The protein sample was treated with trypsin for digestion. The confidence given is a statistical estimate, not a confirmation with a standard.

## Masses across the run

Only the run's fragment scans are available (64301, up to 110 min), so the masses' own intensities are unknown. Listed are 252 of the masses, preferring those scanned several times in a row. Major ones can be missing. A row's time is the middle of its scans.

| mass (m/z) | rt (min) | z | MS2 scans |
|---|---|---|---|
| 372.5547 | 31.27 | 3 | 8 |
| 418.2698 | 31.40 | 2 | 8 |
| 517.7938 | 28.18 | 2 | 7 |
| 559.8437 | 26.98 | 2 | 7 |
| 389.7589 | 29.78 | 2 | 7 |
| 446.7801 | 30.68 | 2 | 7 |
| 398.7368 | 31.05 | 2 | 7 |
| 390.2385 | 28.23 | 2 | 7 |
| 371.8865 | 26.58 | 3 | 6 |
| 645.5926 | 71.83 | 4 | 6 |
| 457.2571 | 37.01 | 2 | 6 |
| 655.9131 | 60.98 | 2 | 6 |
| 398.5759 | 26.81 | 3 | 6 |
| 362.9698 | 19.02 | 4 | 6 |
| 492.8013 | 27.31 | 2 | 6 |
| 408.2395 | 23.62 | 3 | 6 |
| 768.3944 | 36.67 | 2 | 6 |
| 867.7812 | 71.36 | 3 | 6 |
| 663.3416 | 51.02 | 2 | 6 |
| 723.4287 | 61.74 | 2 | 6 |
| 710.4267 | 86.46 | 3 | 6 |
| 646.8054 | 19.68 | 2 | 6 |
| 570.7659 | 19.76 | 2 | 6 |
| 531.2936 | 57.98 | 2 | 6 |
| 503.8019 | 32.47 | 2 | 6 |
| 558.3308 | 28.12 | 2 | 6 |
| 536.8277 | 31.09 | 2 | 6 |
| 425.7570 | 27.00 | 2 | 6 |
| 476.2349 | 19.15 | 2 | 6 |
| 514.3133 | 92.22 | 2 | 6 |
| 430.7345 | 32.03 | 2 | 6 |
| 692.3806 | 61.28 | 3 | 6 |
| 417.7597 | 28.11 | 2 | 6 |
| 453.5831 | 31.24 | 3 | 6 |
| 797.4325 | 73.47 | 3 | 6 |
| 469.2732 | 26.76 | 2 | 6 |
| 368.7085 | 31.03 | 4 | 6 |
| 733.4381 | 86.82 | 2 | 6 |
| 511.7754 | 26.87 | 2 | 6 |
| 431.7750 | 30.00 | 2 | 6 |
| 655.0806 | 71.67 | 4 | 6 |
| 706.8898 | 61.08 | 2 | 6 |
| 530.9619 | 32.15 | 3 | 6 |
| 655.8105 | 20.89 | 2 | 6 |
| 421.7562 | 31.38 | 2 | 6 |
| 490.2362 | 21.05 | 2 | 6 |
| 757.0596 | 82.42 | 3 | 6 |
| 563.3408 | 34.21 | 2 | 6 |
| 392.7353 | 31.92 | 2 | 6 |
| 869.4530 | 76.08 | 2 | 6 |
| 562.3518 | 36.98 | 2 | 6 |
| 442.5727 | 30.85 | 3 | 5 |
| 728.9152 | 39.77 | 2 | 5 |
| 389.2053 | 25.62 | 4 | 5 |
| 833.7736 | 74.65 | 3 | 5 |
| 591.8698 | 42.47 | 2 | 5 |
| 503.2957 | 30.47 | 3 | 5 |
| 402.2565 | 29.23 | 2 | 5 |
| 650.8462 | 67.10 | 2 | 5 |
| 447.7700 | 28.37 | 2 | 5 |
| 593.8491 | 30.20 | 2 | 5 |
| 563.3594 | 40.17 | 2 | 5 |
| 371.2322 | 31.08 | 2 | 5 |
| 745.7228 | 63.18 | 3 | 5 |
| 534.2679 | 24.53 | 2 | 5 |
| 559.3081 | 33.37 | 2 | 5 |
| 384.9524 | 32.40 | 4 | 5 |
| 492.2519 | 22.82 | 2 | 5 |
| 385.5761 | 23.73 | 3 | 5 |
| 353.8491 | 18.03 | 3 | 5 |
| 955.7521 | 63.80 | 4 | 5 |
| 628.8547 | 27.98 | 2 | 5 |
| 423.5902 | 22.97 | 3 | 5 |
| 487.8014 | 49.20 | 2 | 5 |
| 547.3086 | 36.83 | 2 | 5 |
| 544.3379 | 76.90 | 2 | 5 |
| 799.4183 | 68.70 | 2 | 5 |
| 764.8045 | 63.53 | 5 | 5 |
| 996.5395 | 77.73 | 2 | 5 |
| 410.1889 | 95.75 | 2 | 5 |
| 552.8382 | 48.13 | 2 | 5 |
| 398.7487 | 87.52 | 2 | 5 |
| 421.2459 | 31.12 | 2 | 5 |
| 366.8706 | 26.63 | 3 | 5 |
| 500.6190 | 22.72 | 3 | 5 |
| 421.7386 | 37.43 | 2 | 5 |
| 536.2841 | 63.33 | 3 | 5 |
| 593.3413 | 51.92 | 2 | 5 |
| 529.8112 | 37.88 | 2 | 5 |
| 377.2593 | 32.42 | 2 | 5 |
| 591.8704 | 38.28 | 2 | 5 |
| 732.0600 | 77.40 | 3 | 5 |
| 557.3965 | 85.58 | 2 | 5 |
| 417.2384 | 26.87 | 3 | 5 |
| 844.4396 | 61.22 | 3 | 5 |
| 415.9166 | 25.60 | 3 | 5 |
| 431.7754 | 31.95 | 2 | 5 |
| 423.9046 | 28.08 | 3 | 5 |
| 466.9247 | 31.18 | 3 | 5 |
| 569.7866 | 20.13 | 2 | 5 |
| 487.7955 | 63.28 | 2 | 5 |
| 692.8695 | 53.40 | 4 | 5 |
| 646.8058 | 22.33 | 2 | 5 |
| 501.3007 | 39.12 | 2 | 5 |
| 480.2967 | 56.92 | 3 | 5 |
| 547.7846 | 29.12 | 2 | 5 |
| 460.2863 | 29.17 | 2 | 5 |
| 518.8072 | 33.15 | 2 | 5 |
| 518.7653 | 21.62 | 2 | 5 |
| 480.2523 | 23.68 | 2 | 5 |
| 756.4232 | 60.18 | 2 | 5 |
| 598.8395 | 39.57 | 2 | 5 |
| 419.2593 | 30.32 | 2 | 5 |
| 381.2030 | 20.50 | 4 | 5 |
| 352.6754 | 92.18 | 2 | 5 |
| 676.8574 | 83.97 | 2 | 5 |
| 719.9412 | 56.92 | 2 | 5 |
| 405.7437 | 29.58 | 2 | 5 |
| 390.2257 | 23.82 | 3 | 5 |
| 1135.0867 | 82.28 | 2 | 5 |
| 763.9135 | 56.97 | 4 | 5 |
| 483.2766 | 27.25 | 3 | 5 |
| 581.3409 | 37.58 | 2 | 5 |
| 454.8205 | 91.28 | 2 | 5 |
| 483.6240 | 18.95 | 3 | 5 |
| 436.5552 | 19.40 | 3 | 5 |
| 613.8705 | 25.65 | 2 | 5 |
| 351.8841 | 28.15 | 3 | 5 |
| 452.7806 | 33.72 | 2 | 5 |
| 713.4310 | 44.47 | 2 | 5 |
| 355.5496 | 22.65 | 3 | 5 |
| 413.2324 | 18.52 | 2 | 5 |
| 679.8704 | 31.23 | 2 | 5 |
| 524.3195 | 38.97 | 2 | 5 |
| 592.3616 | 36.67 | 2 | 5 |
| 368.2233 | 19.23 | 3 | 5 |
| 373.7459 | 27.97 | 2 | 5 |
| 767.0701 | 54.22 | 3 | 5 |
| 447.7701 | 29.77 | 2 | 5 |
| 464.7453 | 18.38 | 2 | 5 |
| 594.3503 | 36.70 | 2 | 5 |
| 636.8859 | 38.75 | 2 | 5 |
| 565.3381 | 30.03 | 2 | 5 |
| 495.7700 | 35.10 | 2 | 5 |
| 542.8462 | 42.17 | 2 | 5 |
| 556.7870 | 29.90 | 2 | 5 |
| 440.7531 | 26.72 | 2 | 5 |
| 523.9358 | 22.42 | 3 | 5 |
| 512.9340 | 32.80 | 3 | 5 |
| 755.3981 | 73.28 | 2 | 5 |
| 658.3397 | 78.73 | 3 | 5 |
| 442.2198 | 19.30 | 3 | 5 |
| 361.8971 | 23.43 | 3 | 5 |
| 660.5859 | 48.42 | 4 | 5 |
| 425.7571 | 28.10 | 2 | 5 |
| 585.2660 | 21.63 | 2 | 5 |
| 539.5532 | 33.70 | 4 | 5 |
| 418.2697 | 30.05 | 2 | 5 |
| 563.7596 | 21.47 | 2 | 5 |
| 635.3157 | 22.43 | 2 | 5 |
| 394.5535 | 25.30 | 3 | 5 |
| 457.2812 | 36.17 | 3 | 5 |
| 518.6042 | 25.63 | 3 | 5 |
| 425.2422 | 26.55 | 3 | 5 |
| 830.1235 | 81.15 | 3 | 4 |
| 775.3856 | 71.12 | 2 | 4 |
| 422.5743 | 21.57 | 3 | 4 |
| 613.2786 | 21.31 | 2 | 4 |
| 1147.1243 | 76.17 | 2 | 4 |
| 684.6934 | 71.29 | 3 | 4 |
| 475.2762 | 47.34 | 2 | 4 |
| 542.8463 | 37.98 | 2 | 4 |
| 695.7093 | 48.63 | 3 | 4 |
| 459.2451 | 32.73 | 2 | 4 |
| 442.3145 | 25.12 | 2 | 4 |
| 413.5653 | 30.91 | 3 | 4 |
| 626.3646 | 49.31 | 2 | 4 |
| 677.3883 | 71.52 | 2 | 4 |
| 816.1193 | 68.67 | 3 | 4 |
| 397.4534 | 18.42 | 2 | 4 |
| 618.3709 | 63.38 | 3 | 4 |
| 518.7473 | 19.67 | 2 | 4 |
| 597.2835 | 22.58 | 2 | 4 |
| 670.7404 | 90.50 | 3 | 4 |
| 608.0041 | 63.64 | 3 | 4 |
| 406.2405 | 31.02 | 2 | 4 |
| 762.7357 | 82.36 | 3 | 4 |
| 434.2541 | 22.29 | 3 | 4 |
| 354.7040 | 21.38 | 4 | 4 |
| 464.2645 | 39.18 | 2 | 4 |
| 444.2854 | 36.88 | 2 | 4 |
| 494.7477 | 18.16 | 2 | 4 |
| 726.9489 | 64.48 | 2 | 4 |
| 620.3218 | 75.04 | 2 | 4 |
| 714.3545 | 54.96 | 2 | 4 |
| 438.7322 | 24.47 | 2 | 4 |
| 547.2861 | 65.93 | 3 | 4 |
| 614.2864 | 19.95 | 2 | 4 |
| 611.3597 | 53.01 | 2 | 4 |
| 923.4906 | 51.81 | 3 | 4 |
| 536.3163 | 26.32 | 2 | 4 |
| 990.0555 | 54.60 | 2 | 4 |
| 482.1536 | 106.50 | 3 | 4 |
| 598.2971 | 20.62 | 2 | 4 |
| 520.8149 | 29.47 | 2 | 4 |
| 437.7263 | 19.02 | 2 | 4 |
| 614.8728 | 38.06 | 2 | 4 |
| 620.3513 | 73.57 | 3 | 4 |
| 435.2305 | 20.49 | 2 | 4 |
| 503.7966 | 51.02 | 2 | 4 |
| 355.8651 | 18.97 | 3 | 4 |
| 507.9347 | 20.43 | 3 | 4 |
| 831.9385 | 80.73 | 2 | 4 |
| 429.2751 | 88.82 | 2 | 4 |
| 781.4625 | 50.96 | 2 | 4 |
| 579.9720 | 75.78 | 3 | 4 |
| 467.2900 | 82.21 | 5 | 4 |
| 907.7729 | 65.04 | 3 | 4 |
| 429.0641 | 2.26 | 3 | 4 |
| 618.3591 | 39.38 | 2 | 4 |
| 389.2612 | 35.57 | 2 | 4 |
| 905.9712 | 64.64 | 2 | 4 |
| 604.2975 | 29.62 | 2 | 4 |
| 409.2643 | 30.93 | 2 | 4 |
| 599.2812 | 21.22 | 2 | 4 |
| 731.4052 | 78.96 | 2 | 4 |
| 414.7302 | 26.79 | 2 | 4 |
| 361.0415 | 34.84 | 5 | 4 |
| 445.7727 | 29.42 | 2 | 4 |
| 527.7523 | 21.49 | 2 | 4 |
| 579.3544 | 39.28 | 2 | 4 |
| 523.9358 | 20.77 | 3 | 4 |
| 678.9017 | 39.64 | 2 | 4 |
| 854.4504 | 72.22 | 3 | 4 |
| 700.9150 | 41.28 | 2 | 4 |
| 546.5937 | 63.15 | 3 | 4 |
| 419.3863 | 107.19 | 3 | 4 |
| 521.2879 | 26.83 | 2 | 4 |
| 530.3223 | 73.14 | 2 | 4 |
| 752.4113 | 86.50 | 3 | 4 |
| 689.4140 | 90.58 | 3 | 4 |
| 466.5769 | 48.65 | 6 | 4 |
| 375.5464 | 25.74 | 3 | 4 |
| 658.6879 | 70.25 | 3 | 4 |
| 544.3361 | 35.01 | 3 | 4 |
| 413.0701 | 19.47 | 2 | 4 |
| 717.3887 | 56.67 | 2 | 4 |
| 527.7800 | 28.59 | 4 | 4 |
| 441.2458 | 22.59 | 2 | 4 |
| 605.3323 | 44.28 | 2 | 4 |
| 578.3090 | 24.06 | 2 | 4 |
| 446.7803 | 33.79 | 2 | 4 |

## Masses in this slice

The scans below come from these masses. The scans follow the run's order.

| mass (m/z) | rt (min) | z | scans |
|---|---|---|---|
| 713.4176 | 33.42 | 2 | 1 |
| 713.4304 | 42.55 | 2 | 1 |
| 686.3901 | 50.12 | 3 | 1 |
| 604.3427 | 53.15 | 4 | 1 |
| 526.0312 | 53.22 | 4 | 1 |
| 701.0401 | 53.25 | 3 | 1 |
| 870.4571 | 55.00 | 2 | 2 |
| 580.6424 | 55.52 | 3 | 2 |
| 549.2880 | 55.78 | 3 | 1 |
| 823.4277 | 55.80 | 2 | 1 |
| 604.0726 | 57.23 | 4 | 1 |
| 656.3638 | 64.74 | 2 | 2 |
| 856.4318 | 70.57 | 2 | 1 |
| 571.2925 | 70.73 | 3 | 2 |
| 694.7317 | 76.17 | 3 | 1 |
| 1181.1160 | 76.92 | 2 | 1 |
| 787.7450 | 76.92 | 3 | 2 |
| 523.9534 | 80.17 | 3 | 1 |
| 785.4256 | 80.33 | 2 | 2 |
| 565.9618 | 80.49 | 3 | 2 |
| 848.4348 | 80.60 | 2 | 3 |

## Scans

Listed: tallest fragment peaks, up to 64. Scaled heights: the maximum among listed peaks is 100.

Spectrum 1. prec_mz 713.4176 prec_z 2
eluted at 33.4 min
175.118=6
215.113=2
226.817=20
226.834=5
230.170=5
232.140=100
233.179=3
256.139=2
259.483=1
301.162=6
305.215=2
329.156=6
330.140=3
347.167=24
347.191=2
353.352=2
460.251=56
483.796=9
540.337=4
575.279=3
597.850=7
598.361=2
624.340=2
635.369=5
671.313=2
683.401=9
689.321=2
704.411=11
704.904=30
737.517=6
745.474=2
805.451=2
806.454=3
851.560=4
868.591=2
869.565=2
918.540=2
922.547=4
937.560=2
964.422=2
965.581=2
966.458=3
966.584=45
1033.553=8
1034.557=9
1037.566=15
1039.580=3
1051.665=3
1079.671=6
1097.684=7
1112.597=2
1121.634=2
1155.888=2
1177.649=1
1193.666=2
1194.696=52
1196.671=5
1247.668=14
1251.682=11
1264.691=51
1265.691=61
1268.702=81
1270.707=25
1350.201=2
Explained peaks: y2 at 232.140, y4 at 460.251, b5 at 1194.696, b3 at 966.584, parent-NH3++ at 704.904, y3 at 347.167, parent-H2O++ at 704.411, b5++ at 597.850, y1 at 175.118, b4 at 1079.671, y3-H2O at 329.156, b1 at 737.517, b2 at 851.560, b4++ at 540.337, y3-NH3 at 330.140, y5 at 575.279, cleaved tag at 305.215, y6 at 689.321, y2-NH3 at 215.113, y6-H2O at 671.313
Best hit: [TMTpro]-K[TMTpro]NDIN[Deamidated]GR, 99%

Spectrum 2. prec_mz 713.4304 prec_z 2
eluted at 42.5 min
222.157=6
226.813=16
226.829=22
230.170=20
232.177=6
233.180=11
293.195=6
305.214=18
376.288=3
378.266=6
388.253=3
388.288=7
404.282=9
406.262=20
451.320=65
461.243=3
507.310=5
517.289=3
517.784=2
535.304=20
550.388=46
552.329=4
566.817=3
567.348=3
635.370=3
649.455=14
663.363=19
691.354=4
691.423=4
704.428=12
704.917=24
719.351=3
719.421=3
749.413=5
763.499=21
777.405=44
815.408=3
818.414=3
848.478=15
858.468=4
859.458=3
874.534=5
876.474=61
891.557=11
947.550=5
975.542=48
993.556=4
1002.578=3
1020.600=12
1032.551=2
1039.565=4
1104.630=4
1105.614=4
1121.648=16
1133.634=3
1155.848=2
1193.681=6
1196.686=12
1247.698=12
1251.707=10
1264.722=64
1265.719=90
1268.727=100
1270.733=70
Explained peaks: y1 at 451.320, b5 at 876.474, b6 at 975.542, y2 at 550.388, b4 at 777.405, parent-NH3++ at 704.917, y4 at 763.499, b1 at 406.262, b2 at 535.304, b3 at 663.363, cleaved tag at 305.214, a5 at 848.478, y3 at 649.455, y6 at 1020.600, parent-H2O++ at 704.428, y5 at 891.557, a1 at 378.266, a2 at 507.310, a6 at 947.550, y5-NH3 at 874.534, a4 at 749.413, b5-H2O at 858.468, b2-H2O at 517.289, a3 at 635.370
Best hit: [TMTpro]-TEQNVVK[TMTpro], 99%

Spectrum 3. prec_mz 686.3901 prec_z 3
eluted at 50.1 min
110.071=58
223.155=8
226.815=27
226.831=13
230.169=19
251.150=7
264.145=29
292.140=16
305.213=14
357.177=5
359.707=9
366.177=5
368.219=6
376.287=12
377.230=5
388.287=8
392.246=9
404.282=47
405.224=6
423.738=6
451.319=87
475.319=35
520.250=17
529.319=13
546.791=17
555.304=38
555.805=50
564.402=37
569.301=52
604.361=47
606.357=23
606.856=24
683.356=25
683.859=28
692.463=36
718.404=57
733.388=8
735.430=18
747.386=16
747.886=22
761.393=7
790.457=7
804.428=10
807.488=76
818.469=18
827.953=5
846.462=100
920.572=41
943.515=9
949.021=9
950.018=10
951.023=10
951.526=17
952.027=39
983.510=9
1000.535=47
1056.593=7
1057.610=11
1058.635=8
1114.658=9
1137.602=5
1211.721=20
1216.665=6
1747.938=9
Explained peaks: b5 at 846.462, y1 at 451.319, y4 at 807.488, imm H at 110.071, b4 at 718.404, b8++ at 569.301, b7 at 1000.535, b1 at 404.282, b3 at 604.361, y5 at 920.572, y2 at 564.402, y3 at 692.463, b2 at 475.319, b10++ M+1 at 683.859, b10++ at 683.356, y8++ M+1 at 606.856, y8++ at 606.357, b11++ M+1 at 747.886, a5 at 818.469, PGHID internal at 520.250, PGH internal at 292.140, b11++ at 747.386, cleaved tag at 305.213, y6++ at 529.319, a1 at 376.287, b7-NH3 at 983.510, b6 at 943.515, y7 at 1114.658, HI-CO internal at 223.155, HI internal at 251.150, y4-NH3 at 790.457, PGHI internal at 405.224, b8 at 1137.602, IDQ internal at 357.177, HID internal at 366.177
Best hit: [TMTpro]-VAENQPGHIDQIK[TMTpro], 99%

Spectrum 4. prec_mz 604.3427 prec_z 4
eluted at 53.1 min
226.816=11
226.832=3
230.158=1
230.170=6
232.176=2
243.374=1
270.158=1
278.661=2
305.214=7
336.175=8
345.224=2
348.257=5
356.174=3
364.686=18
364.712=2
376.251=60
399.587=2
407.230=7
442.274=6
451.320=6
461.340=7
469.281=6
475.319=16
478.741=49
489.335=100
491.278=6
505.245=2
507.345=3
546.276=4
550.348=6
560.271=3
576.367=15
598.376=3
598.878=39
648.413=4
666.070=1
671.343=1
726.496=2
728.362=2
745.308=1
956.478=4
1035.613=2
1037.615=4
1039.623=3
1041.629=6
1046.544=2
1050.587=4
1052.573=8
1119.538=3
Explained peaks: b6++ at 478.741, y5++ at 598.878, b4++ at 364.686, b3++ at 336.175, cleaved tag at 305.214, y1 at 451.320, b1 at 442.274, y4++ at 550.348, b6 at 956.478, y6++ at 648.413, b7++ at 560.271, b7 at 1119.538, b4-NH3++ at 356.174, b4 at 728.362, b2++ at 278.661, y5+++ at 399.587, b3 at 671.343
Best hit: [TMTpro]-HNDGLDYVPTDK[TMTpro]K[TMTpro], 99%

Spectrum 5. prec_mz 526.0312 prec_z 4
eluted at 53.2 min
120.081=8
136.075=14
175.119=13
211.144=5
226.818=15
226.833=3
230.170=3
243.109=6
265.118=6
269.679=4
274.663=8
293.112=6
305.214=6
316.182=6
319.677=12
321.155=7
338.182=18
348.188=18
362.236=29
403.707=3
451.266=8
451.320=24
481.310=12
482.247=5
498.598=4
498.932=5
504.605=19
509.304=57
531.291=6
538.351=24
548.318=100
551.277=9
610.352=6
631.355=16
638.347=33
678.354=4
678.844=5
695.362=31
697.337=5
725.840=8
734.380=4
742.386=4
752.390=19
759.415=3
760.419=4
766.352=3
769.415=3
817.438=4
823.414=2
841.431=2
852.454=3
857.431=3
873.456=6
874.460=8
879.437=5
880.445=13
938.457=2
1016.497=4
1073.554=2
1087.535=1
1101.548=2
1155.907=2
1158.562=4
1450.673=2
Explained peaks: y2 at 538.351, y1 at 451.320, imm Y at 136.075, b9++ at 551.277, b12++ at 725.840, cleaved tag at 305.214, a2 at 265.118, b2 at 293.112, b11++ at 697.337, y2++ at 269.679, b9 at 1101.548, b7 at 841.431, b7-H2O at 823.414, a9 at 1073.554, b12 at 1450.673
Best hit: YEAAHLRPYYEGLSK[TMTpro], 99%

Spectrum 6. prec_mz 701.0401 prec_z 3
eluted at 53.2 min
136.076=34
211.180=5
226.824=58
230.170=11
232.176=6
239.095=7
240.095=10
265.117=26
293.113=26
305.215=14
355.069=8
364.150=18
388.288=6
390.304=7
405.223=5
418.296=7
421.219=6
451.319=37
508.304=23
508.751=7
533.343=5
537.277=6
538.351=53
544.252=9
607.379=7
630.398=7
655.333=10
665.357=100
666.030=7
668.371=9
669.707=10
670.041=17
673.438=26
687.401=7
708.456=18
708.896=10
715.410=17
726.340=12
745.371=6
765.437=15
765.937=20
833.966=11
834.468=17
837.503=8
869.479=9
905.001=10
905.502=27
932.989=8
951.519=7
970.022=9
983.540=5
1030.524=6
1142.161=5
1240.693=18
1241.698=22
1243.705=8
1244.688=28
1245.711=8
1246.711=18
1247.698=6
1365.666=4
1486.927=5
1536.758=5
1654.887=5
Same neutral mass as scan 5, in a different charge state and at about the same time. Recurring here: scan 5's b2, y1 and y2.
Explained peaks: y2 at 538.351, y1 at 451.319, imm Y at 136.076, b2 at 293.113, a2 at 265.117, y10++ M+1 at 765.937, b3 at 364.150, y4 at 708.456, y11++ M+1 at 834.468, y10++ at 765.437, cleaved tag at 305.215, y11++ at 833.966, y9++ at 708.896, y13++ at 905.001, y12++ at 869.479, y5 at 837.503, b7++ at 421.219, y6-NH3 at 983.540
Best hit: YEAAHLRPYYEGLSK[TMTpro], 99%

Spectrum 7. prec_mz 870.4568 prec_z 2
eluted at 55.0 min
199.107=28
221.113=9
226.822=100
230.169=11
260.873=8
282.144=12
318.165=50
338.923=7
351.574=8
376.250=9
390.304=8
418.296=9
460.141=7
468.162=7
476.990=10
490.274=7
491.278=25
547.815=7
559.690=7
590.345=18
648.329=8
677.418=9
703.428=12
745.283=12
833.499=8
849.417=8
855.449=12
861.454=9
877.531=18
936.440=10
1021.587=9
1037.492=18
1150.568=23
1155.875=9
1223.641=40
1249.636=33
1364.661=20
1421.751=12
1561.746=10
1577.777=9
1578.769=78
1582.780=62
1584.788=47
Explained peaks: y12 at 1249.636, b2 at 491.278, y11 at 1150.568, y13 at 1364.661, b3 at 590.345, y10 at 1037.492, b4 at 703.428, y9 at 936.440, parent-H2O++ at 861.454, b1 at 376.250, y6 at 648.329
Best hit: [TMTpro]-ADVLTSSNLGESSR, 99%
Looks chimeric with: [TMTpro]-LGTTTVGSSDPTPTT, 2+, precursor 869.95. Ions: y2 at 221.113, y3 at 318.165, b4 at 677.418, b6 at 877.531, b8 at 1021.587, b10 at 1223.641

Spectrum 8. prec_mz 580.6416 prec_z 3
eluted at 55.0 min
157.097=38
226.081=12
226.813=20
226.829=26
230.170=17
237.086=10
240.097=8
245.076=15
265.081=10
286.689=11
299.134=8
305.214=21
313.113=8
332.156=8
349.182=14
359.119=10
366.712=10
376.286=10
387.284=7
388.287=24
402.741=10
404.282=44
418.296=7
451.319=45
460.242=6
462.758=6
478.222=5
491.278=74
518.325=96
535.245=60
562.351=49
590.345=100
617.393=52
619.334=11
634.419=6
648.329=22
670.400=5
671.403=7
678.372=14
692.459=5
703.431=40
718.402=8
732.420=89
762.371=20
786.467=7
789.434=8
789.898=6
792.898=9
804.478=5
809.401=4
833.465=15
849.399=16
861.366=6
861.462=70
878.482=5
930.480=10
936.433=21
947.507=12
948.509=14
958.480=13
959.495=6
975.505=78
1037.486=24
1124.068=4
The same neutral mass as scan 7, in a different charge state and at about the same time. Recurring here: scan 7's b2, b3, b4, y6, y9 and y10.
Explained peaks: b3 at 590.345, b2 at 491.278, y5 at 535.245, a3 at 562.351, b4 at 703.431, y10 at 1037.486, y6 at 648.329, y9 at 936.433, cleaved tag at 305.214, y7 at 762.371, y8 at 849.399, y3 at 349.182, y3-NH3 at 332.156, b5-H2O at 786.467, b5 at 804.478, y4 at 478.222
Best hit: [TMTpro]-ADVLTSSNLGESSR, 99%

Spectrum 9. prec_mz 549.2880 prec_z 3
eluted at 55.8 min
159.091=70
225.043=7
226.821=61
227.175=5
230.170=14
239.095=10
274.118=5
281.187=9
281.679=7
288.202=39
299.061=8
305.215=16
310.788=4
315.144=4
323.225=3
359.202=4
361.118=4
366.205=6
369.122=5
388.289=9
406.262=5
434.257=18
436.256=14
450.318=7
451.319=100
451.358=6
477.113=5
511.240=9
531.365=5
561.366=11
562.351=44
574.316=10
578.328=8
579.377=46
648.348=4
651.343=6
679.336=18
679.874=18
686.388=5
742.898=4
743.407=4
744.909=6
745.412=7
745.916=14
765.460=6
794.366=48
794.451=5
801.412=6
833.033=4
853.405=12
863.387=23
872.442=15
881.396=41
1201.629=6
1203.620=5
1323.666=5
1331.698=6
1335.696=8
Explained peaks: y1 at 451.319, imm W at 159.091, b4 at 794.366, y2 at 579.377, y2-NH3 at 562.351, b5 at 881.396, b5-H2O at 863.387, b3 at 679.336, b1 at 434.257, cleaved tag at 305.215, a5 at 853.405, y2-H2O at 561.366, y2-NH3++ at 281.679, y3 at 765.460, a3 at 651.343, SW internal at 274.118, a1 at 406.262, NMD internal at 361.118, WQ internal at 315.144
Best hit: [TMTpro]-ENMDSWQK[TMTpro], 99%

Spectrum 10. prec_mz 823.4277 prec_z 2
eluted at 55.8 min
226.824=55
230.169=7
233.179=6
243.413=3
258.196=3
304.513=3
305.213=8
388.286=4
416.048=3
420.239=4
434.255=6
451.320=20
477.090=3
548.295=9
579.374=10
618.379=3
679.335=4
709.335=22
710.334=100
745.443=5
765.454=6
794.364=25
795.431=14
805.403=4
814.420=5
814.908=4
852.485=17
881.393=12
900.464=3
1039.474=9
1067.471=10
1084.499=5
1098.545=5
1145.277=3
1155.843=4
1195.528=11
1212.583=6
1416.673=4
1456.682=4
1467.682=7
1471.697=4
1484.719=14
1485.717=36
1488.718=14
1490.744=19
The same neutral mass as scan 9, at another charge and at about the same time. Shared peaks include that scan's b1, b3, b4, b5, y1, y2 and y3.
Explained peaks: b4 at 794.364, y1 at 451.320, y4 at 852.485, b5 at 881.393, b7 at 1195.528, y2 at 579.374, b6 at 1067.471, b2 at 548.295, a6 at 1039.474, cleaved tag at 305.213, y3 at 765.454, b1 at 434.255, y7 at 1212.583, y6 at 1098.545, parent-H2O++ at 814.420, b3 at 679.335, parent-NH3++ at 814.908
Best hit: [TMTpro]-ENMDSWQK[TMTpro], 99%

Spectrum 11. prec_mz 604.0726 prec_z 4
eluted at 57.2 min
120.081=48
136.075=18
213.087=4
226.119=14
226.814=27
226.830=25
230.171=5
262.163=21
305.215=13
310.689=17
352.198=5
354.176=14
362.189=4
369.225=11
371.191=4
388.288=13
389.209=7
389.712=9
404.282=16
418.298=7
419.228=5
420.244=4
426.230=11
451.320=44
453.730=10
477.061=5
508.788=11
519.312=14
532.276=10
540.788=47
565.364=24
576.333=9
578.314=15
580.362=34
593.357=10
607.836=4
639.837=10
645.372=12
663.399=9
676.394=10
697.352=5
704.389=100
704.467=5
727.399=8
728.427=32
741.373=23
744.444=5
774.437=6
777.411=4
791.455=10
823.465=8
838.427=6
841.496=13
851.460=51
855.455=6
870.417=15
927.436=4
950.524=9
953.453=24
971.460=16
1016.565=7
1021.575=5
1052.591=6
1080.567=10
Explained peaks: b4 at 704.389, b5 at 851.460, imm F at 120.081, y6++ at 540.788, y1 at 451.320, y2 at 580.362, b1 at 404.282, PQ internal at 226.119, PQQ internal at 354.176, b2 at 519.312, cleaved tag at 305.215, y6-CH4SO++ at 508.788, y4-CH4SO at 791.455, y8++ at 639.837, y6-NH3++ at 532.276, a4 at 676.394, y6 at 1080.567, y3-CH4SO at 663.399, b6 at 950.524, b3 at 576.333, y3 at 727.399, a5 at 823.465, y6-CH4SO at 1016.565, y4-NH3 at 838.427, y4 at 855.455, y4-H2O++ at 419.228, y8-CH4SO++ at 607.836
Best hit: [TMTpro]-VDGQFVANPTPQQM[Oxidation]EK[TMTpro], 99%
Looks chimeric with: [TMTpro]-DGTYETIYNK[TMTpro], 3+, precursor 604.66. Ions: y2 at 565.364, b3 at 578.314, y3 at 728.427, b4 at 741.373, b5 at 870.417, b6 at 971.460

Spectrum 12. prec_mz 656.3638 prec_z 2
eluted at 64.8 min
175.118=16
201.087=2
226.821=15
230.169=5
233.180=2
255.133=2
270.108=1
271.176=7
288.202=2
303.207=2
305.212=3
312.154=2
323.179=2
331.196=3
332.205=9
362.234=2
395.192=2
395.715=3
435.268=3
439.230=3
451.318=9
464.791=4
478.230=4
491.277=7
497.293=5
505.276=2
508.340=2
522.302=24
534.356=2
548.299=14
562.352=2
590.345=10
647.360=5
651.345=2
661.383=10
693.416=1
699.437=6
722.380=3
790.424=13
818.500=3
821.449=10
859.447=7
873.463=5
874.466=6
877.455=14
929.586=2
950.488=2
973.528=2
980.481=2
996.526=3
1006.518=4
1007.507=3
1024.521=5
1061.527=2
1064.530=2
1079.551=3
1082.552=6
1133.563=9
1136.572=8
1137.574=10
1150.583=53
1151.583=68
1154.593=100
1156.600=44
Explained peaks: y4 at 522.302, y1 at 175.118, b6 at 877.455, b5 at 790.424, y7 at 821.449, b4 at 661.383, b3 at 590.345, b6-H2O at 859.447, y2-NH3 at 271.176, b2 at 491.277, b7 at 1024.521, parent-H2O++ at 647.360, b7-H2O at 1006.518, cleaved tag at 305.212, y6 at 722.380, y3 at 435.268, a7 at 996.526, y4-NH3 at 505.276, y8 at 950.488, a3 at 562.352, y2 at 288.202, y5 at 651.345, b1 at 362.234
Best hit: [TMTpro]-GEVAESFLR, 99%

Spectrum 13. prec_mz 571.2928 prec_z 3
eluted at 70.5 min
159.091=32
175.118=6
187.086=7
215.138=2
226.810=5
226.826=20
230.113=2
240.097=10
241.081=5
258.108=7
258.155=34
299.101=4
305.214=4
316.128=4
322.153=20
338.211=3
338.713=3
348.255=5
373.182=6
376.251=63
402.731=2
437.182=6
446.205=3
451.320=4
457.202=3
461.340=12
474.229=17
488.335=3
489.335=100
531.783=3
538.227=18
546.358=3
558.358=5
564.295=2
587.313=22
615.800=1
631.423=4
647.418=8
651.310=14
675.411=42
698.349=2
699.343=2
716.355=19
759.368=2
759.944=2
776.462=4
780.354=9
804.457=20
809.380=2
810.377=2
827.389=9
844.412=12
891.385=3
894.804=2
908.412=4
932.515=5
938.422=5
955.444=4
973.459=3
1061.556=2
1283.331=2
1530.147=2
Explained peaks: b2 at 489.335, b1 at 376.251, b3 at 675.411, y2-CH4SO at 258.155, imm W at 159.091, y5-CH4SO at 587.313, b4 at 804.457, y2 at 322.153, y6-CH4SO at 716.355, y4 at 538.227, y4-CH4SO at 474.229, y5 at 651.310, a2 at 461.340, y7-CH4SO at 844.412, EQ-H2O internal at 240.097, y6 at 780.354, a3 at 647.418, EQ internal at 258.108, y3-CH4SO at 373.182, y3 at 437.182, y1 at 175.118, a1 at 348.255, b5 at 932.515, y7 at 908.412, WE internal at 316.128, cleaved tag at 305.214, a4 at 776.462, y8-CH4SO at 973.459, y7-NH3 at 891.385, EQ-CO internal at 230.113, b6 at 1061.556, LT internal at 215.138
Best hit: [TMTpro]-AIWEQELTDM[Oxidation]R, 99%

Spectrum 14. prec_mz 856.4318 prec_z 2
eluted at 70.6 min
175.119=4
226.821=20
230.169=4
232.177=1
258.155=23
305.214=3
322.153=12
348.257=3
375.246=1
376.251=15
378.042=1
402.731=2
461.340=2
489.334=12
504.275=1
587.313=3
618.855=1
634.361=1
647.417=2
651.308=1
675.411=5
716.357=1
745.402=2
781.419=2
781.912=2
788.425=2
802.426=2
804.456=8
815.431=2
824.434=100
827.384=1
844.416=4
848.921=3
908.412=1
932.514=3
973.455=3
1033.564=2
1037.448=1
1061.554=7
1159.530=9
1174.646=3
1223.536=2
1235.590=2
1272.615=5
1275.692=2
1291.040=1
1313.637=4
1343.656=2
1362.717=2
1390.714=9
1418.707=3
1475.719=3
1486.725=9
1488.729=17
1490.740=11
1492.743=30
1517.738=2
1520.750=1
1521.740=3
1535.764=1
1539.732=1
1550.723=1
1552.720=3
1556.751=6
Same neutral mass as scan 13, at another charge and at about the same time. Shared peaks include that scan's b3, b4, b5, b6, y1, y2, y5 and y7.
Explained peaks: parent-CH4SO++ at 824.434, y2-CH4SO at 258.155, b1 at 376.251, y2 at 322.153, b2 at 489.334, y9-CH4SO at 1159.530, b9 at 1390.714, b4 at 804.456, b6 at 1061.554, y10-CH4SO at 1272.615, b3 at 675.411, y7-CH4SO at 844.416, y1 at 175.119, b7 at 1174.646, b5 at 932.514, a1 at 348.257, y5-CH4SO at 587.313, y8-CH4SO at 973.455, cleaved tag at 305.214, a2 at 461.340, b8 at 1275.692, a9 at 1362.717, a6 at 1033.564, a3 at 647.417, y9 at 1223.536, y7 at 908.412, y8 at 1037.448, y5 at 651.308, y6-CH4SO at 716.357
Best hit: [TMTpro]-AIWEQELTDM[Oxidation]R, 99%

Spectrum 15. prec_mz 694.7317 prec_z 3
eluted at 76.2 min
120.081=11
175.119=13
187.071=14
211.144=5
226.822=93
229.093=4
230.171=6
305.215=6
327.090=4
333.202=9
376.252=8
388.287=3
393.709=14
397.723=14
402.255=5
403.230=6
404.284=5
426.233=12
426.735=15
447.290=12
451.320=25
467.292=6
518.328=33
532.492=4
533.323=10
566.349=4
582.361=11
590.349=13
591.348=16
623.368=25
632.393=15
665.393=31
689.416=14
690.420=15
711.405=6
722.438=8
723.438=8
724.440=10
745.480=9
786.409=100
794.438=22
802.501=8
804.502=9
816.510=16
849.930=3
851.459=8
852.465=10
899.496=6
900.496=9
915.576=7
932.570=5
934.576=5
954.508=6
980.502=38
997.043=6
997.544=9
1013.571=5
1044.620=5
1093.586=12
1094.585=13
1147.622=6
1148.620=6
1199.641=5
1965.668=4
Explained peaks: y1 at 451.320, b5 at 816.510, b3 at 632.393, y2 at 582.361, b2 at 533.323, b4 at 745.480, b6 at 915.576, cleaved tag at 305.215, y3 at 711.405, b7 at 1044.620
Best hit: [TMTpro]-EVVLAVEGPTAEMK[TMTpro] as its M+1 isotope, 90%

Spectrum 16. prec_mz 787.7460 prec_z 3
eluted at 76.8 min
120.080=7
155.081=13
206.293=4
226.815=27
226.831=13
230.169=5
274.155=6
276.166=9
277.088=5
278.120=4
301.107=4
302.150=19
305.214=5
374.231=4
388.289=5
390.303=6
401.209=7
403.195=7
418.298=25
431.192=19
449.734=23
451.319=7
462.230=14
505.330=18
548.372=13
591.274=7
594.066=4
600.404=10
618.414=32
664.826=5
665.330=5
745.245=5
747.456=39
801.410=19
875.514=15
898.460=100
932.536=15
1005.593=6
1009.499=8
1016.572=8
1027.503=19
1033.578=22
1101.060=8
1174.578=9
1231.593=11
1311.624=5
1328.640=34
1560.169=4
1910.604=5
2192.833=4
Explained peaks: y8 at 898.460, b4 at 747.456, y12 at 1328.640, b3 at 618.414, b1 at 418.298, y8++ at 449.734, b7 at 1033.578, PGF internal at 302.150, y7 at 801.410, PGFE internal at 431.192, y9 at 1027.503, b2 at 505.330, b5 at 875.514, b6 at 932.536, y4 at 462.230, PG internal at 155.081, y11 at 1231.593, b3-H2O at 600.404, y2 at 276.166, y10 at 1174.578, y9-H2O at 1009.499, imm F at 120.080, y5 at 591.274, y7++ at 401.209, TPGF internal at 403.195, a1 at 390.303, a7 at 1005.593, cleaved tag at 305.214, y12++ M+1 at 665.330, y12-NH3 at 1311.624, y12++ at 664.826
Best hit: [TMTpro]-ISLEQGTPGFEPPLEGETR, 99%

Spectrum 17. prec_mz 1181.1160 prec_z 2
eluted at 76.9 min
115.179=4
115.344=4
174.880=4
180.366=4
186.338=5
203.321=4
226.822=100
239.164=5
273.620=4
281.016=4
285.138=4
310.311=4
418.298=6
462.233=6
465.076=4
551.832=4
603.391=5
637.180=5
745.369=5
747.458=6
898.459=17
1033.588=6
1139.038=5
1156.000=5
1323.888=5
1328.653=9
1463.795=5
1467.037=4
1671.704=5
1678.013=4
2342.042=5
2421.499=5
The same neutral mass as scan 16, in a different charge state and at about the same time. Recurring here: that scan's b1, b4, b7, y4, y8 and y12.
Explained peaks: y8 at 898.459, y12 at 1328.653, b1 at 418.298, b4 at 747.458, y4 at 462.233, b7 at 1033.588, b11 at 1463.795
Best hit: [TMTpro]-ISLEQGTPGFEPPLEGETR, 90%

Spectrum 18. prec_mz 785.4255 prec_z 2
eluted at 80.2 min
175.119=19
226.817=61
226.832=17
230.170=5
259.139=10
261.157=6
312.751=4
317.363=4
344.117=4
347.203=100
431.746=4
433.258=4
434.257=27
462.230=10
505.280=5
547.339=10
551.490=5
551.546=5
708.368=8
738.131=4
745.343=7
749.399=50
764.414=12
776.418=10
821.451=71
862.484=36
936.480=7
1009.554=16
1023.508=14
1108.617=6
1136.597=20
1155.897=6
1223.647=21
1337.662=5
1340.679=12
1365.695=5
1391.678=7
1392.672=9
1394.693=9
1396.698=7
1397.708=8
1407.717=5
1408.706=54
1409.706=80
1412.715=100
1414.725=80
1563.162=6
Explained peaks: y3 at 347.203, y7 at 821.451, b4 at 749.399, b5 at 862.484, b1 at 434.257, b8 at 1223.647, y10 at 1136.597, y1 at 175.119, b6 at 1009.554, y9 at 1023.508, b2 at 547.339, y4 at 462.230, y2-NH3 at 259.139, parent-H2O++ at 776.418, y6 at 708.368, y8 at 936.480, b7 at 1108.617, IF internal at 261.157
Best hit: [TMTpro]-EISDIFVDATR, 99%

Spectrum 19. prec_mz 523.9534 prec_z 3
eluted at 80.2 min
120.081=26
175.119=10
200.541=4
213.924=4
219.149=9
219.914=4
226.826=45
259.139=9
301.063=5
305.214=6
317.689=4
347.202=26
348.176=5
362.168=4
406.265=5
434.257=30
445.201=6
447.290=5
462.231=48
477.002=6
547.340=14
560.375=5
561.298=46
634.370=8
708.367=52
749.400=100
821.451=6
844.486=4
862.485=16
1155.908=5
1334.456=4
The same neutral mass as scan 18, in a different charge state and at about the same time. Recurring here: that scan's b2, b4, b5, y1, y3, y4, y6 and y7.
Explained peaks: b4 at 749.400, y6 at 708.367, y4 at 462.231, y5 at 561.298, b1 at 434.257, imm F at 120.081, y3 at 347.202, b5 at 862.485, b2 at 547.340, y1 at 175.119, y2-NH3 at 259.139, b3 at 634.370, cleaved tag at 305.214, y4-NH3 at 445.201, y7 at 821.451, a1 at 406.265, FVD internal at 362.168
Best hit: [TMTpro]-EISDIFVDATR, 99%

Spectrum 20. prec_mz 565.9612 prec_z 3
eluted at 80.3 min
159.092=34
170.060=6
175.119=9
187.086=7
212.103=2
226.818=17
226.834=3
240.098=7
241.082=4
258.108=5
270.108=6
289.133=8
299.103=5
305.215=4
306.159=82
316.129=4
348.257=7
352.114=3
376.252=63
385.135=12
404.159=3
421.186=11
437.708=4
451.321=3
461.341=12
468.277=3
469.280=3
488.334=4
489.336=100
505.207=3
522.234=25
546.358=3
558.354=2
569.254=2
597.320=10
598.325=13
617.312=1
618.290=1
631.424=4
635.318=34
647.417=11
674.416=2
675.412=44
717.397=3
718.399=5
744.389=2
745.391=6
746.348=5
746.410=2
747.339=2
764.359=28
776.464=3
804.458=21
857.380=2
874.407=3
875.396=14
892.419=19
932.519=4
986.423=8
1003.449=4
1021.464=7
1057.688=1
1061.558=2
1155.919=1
Relative to scan 14, the neutral mass is about 15.99 Da lighter. The peaks in common include scan 14's b1, b2, b3, b4, b5, b6 and y1. Moved by the same mass: scan 14's y2 to 306.159, y5 to 635.318, y7 to 892.419, y8 to 1021.464.
Explained peaks: b2 at 489.336, y2 at 306.159, b1 at 376.252, b3 at 675.412, imm W at 159.092, y5 at 635.318, y6 at 764.359, y4 at 522.234, b4 at 804.458, y7 at 892.419, y7-NH3 at 875.396, a2 at 461.341, y3 at 421.186, a3 at 647.417, y1 at 175.119, y2-NH3 at 289.133, a1 at 348.257, y8 at 1021.464, EQ-H2O internal at 240.098, EQ internal at 258.108, y6-H2O at 746.348, cleaved tag at 305.215, y8-H2O at 1003.449, b5 at 932.519, WE internal at 316.129, y7-H2O++ at 437.708, y7-H2O at 874.407, y3-NH3 at 404.159, y4-NH3 at 505.207, a4 at 776.464, b6 at 1061.558, y6-NH3 at 747.339, y5-NH3 at 618.290, y5-H2O at 617.312
Best hit: [TMTpro]-AIWEQELTDMR, 99%

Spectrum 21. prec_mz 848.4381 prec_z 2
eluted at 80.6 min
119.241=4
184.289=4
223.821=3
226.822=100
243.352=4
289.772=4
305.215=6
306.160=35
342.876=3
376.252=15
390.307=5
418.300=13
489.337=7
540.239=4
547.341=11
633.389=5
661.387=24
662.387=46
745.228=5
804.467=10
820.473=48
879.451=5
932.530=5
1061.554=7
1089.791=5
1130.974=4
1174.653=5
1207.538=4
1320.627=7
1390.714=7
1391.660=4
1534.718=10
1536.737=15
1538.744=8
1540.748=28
The same neutral mass as scan 20, in a different charge state and at about the same time. Recurring here: that scan's b1, b2, b4, b5, b6 and y2.
Explained peaks: y2 at 306.160, b1 at 376.252, b4 at 804.467, b6 at 1061.554, b2 at 489.337, b9 at 1390.714, y10 at 1320.627, cleaved tag at 305.215, b7 at 1174.653, b5 at 932.530, y9 at 1207.538
Best hit: [TMTpro]-AIWEQELTDMR, 99%

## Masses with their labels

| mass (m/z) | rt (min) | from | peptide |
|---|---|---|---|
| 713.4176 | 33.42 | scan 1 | [TMTpro]-K[TMTpro]NDIN[Deamidated]GR |
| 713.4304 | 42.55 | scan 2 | [TMTpro]-TEQNVVK[TMTpro] |
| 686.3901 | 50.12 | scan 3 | [TMTpro]-VAENQPGHIDQIK[TMTpro] |
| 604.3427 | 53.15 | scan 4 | [TMTpro]-HNDGLDYVPTDK[TMTpro]K[TMTpro] |
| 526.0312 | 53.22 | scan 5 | YEAAHLRPYYEGLSK[TMTpro] |
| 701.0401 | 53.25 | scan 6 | YEAAHLRPYYEGLSK[TMTpro] |
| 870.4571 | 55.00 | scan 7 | [TMTpro]-ADVLTSSNLGESSR |
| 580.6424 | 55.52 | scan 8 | [TMTpro]-ADVLTSSNLGESSR |
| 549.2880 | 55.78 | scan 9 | [TMTpro]-ENMDSWQK[TMTpro] |
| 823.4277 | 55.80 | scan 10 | [TMTpro]-ENMDSWQK[TMTpro] |
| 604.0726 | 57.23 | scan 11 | [TMTpro]-VDGQFVANPTPQQM[Oxidation]EK[TMTpro] |
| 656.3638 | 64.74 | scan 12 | [TMTpro]-GEVAESFLR |
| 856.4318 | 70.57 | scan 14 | [TMTpro]-AIWEQELTDM[Oxidation]R |
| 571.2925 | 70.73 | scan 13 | [TMTpro]-AIWEQELTDM[Oxidation]R |
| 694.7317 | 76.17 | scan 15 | [TMTpro]-EVVLAVEGPTAEMK[TMTpro] as its M+1 isotope |
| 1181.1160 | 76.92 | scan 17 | [TMTpro]-ISLEQGTPGFEPPLEGETR |
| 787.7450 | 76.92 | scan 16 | [TMTpro]-ISLEQGTPGFEPPLEGETR |
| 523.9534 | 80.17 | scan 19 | [TMTpro]-EISDIFVDATR |
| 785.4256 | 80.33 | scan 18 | [TMTpro]-EISDIFVDATR |
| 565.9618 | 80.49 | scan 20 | [TMTpro]-AIWEQELTDMR |
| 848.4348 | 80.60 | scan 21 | [TMTpro]-AIWEQELTDMR |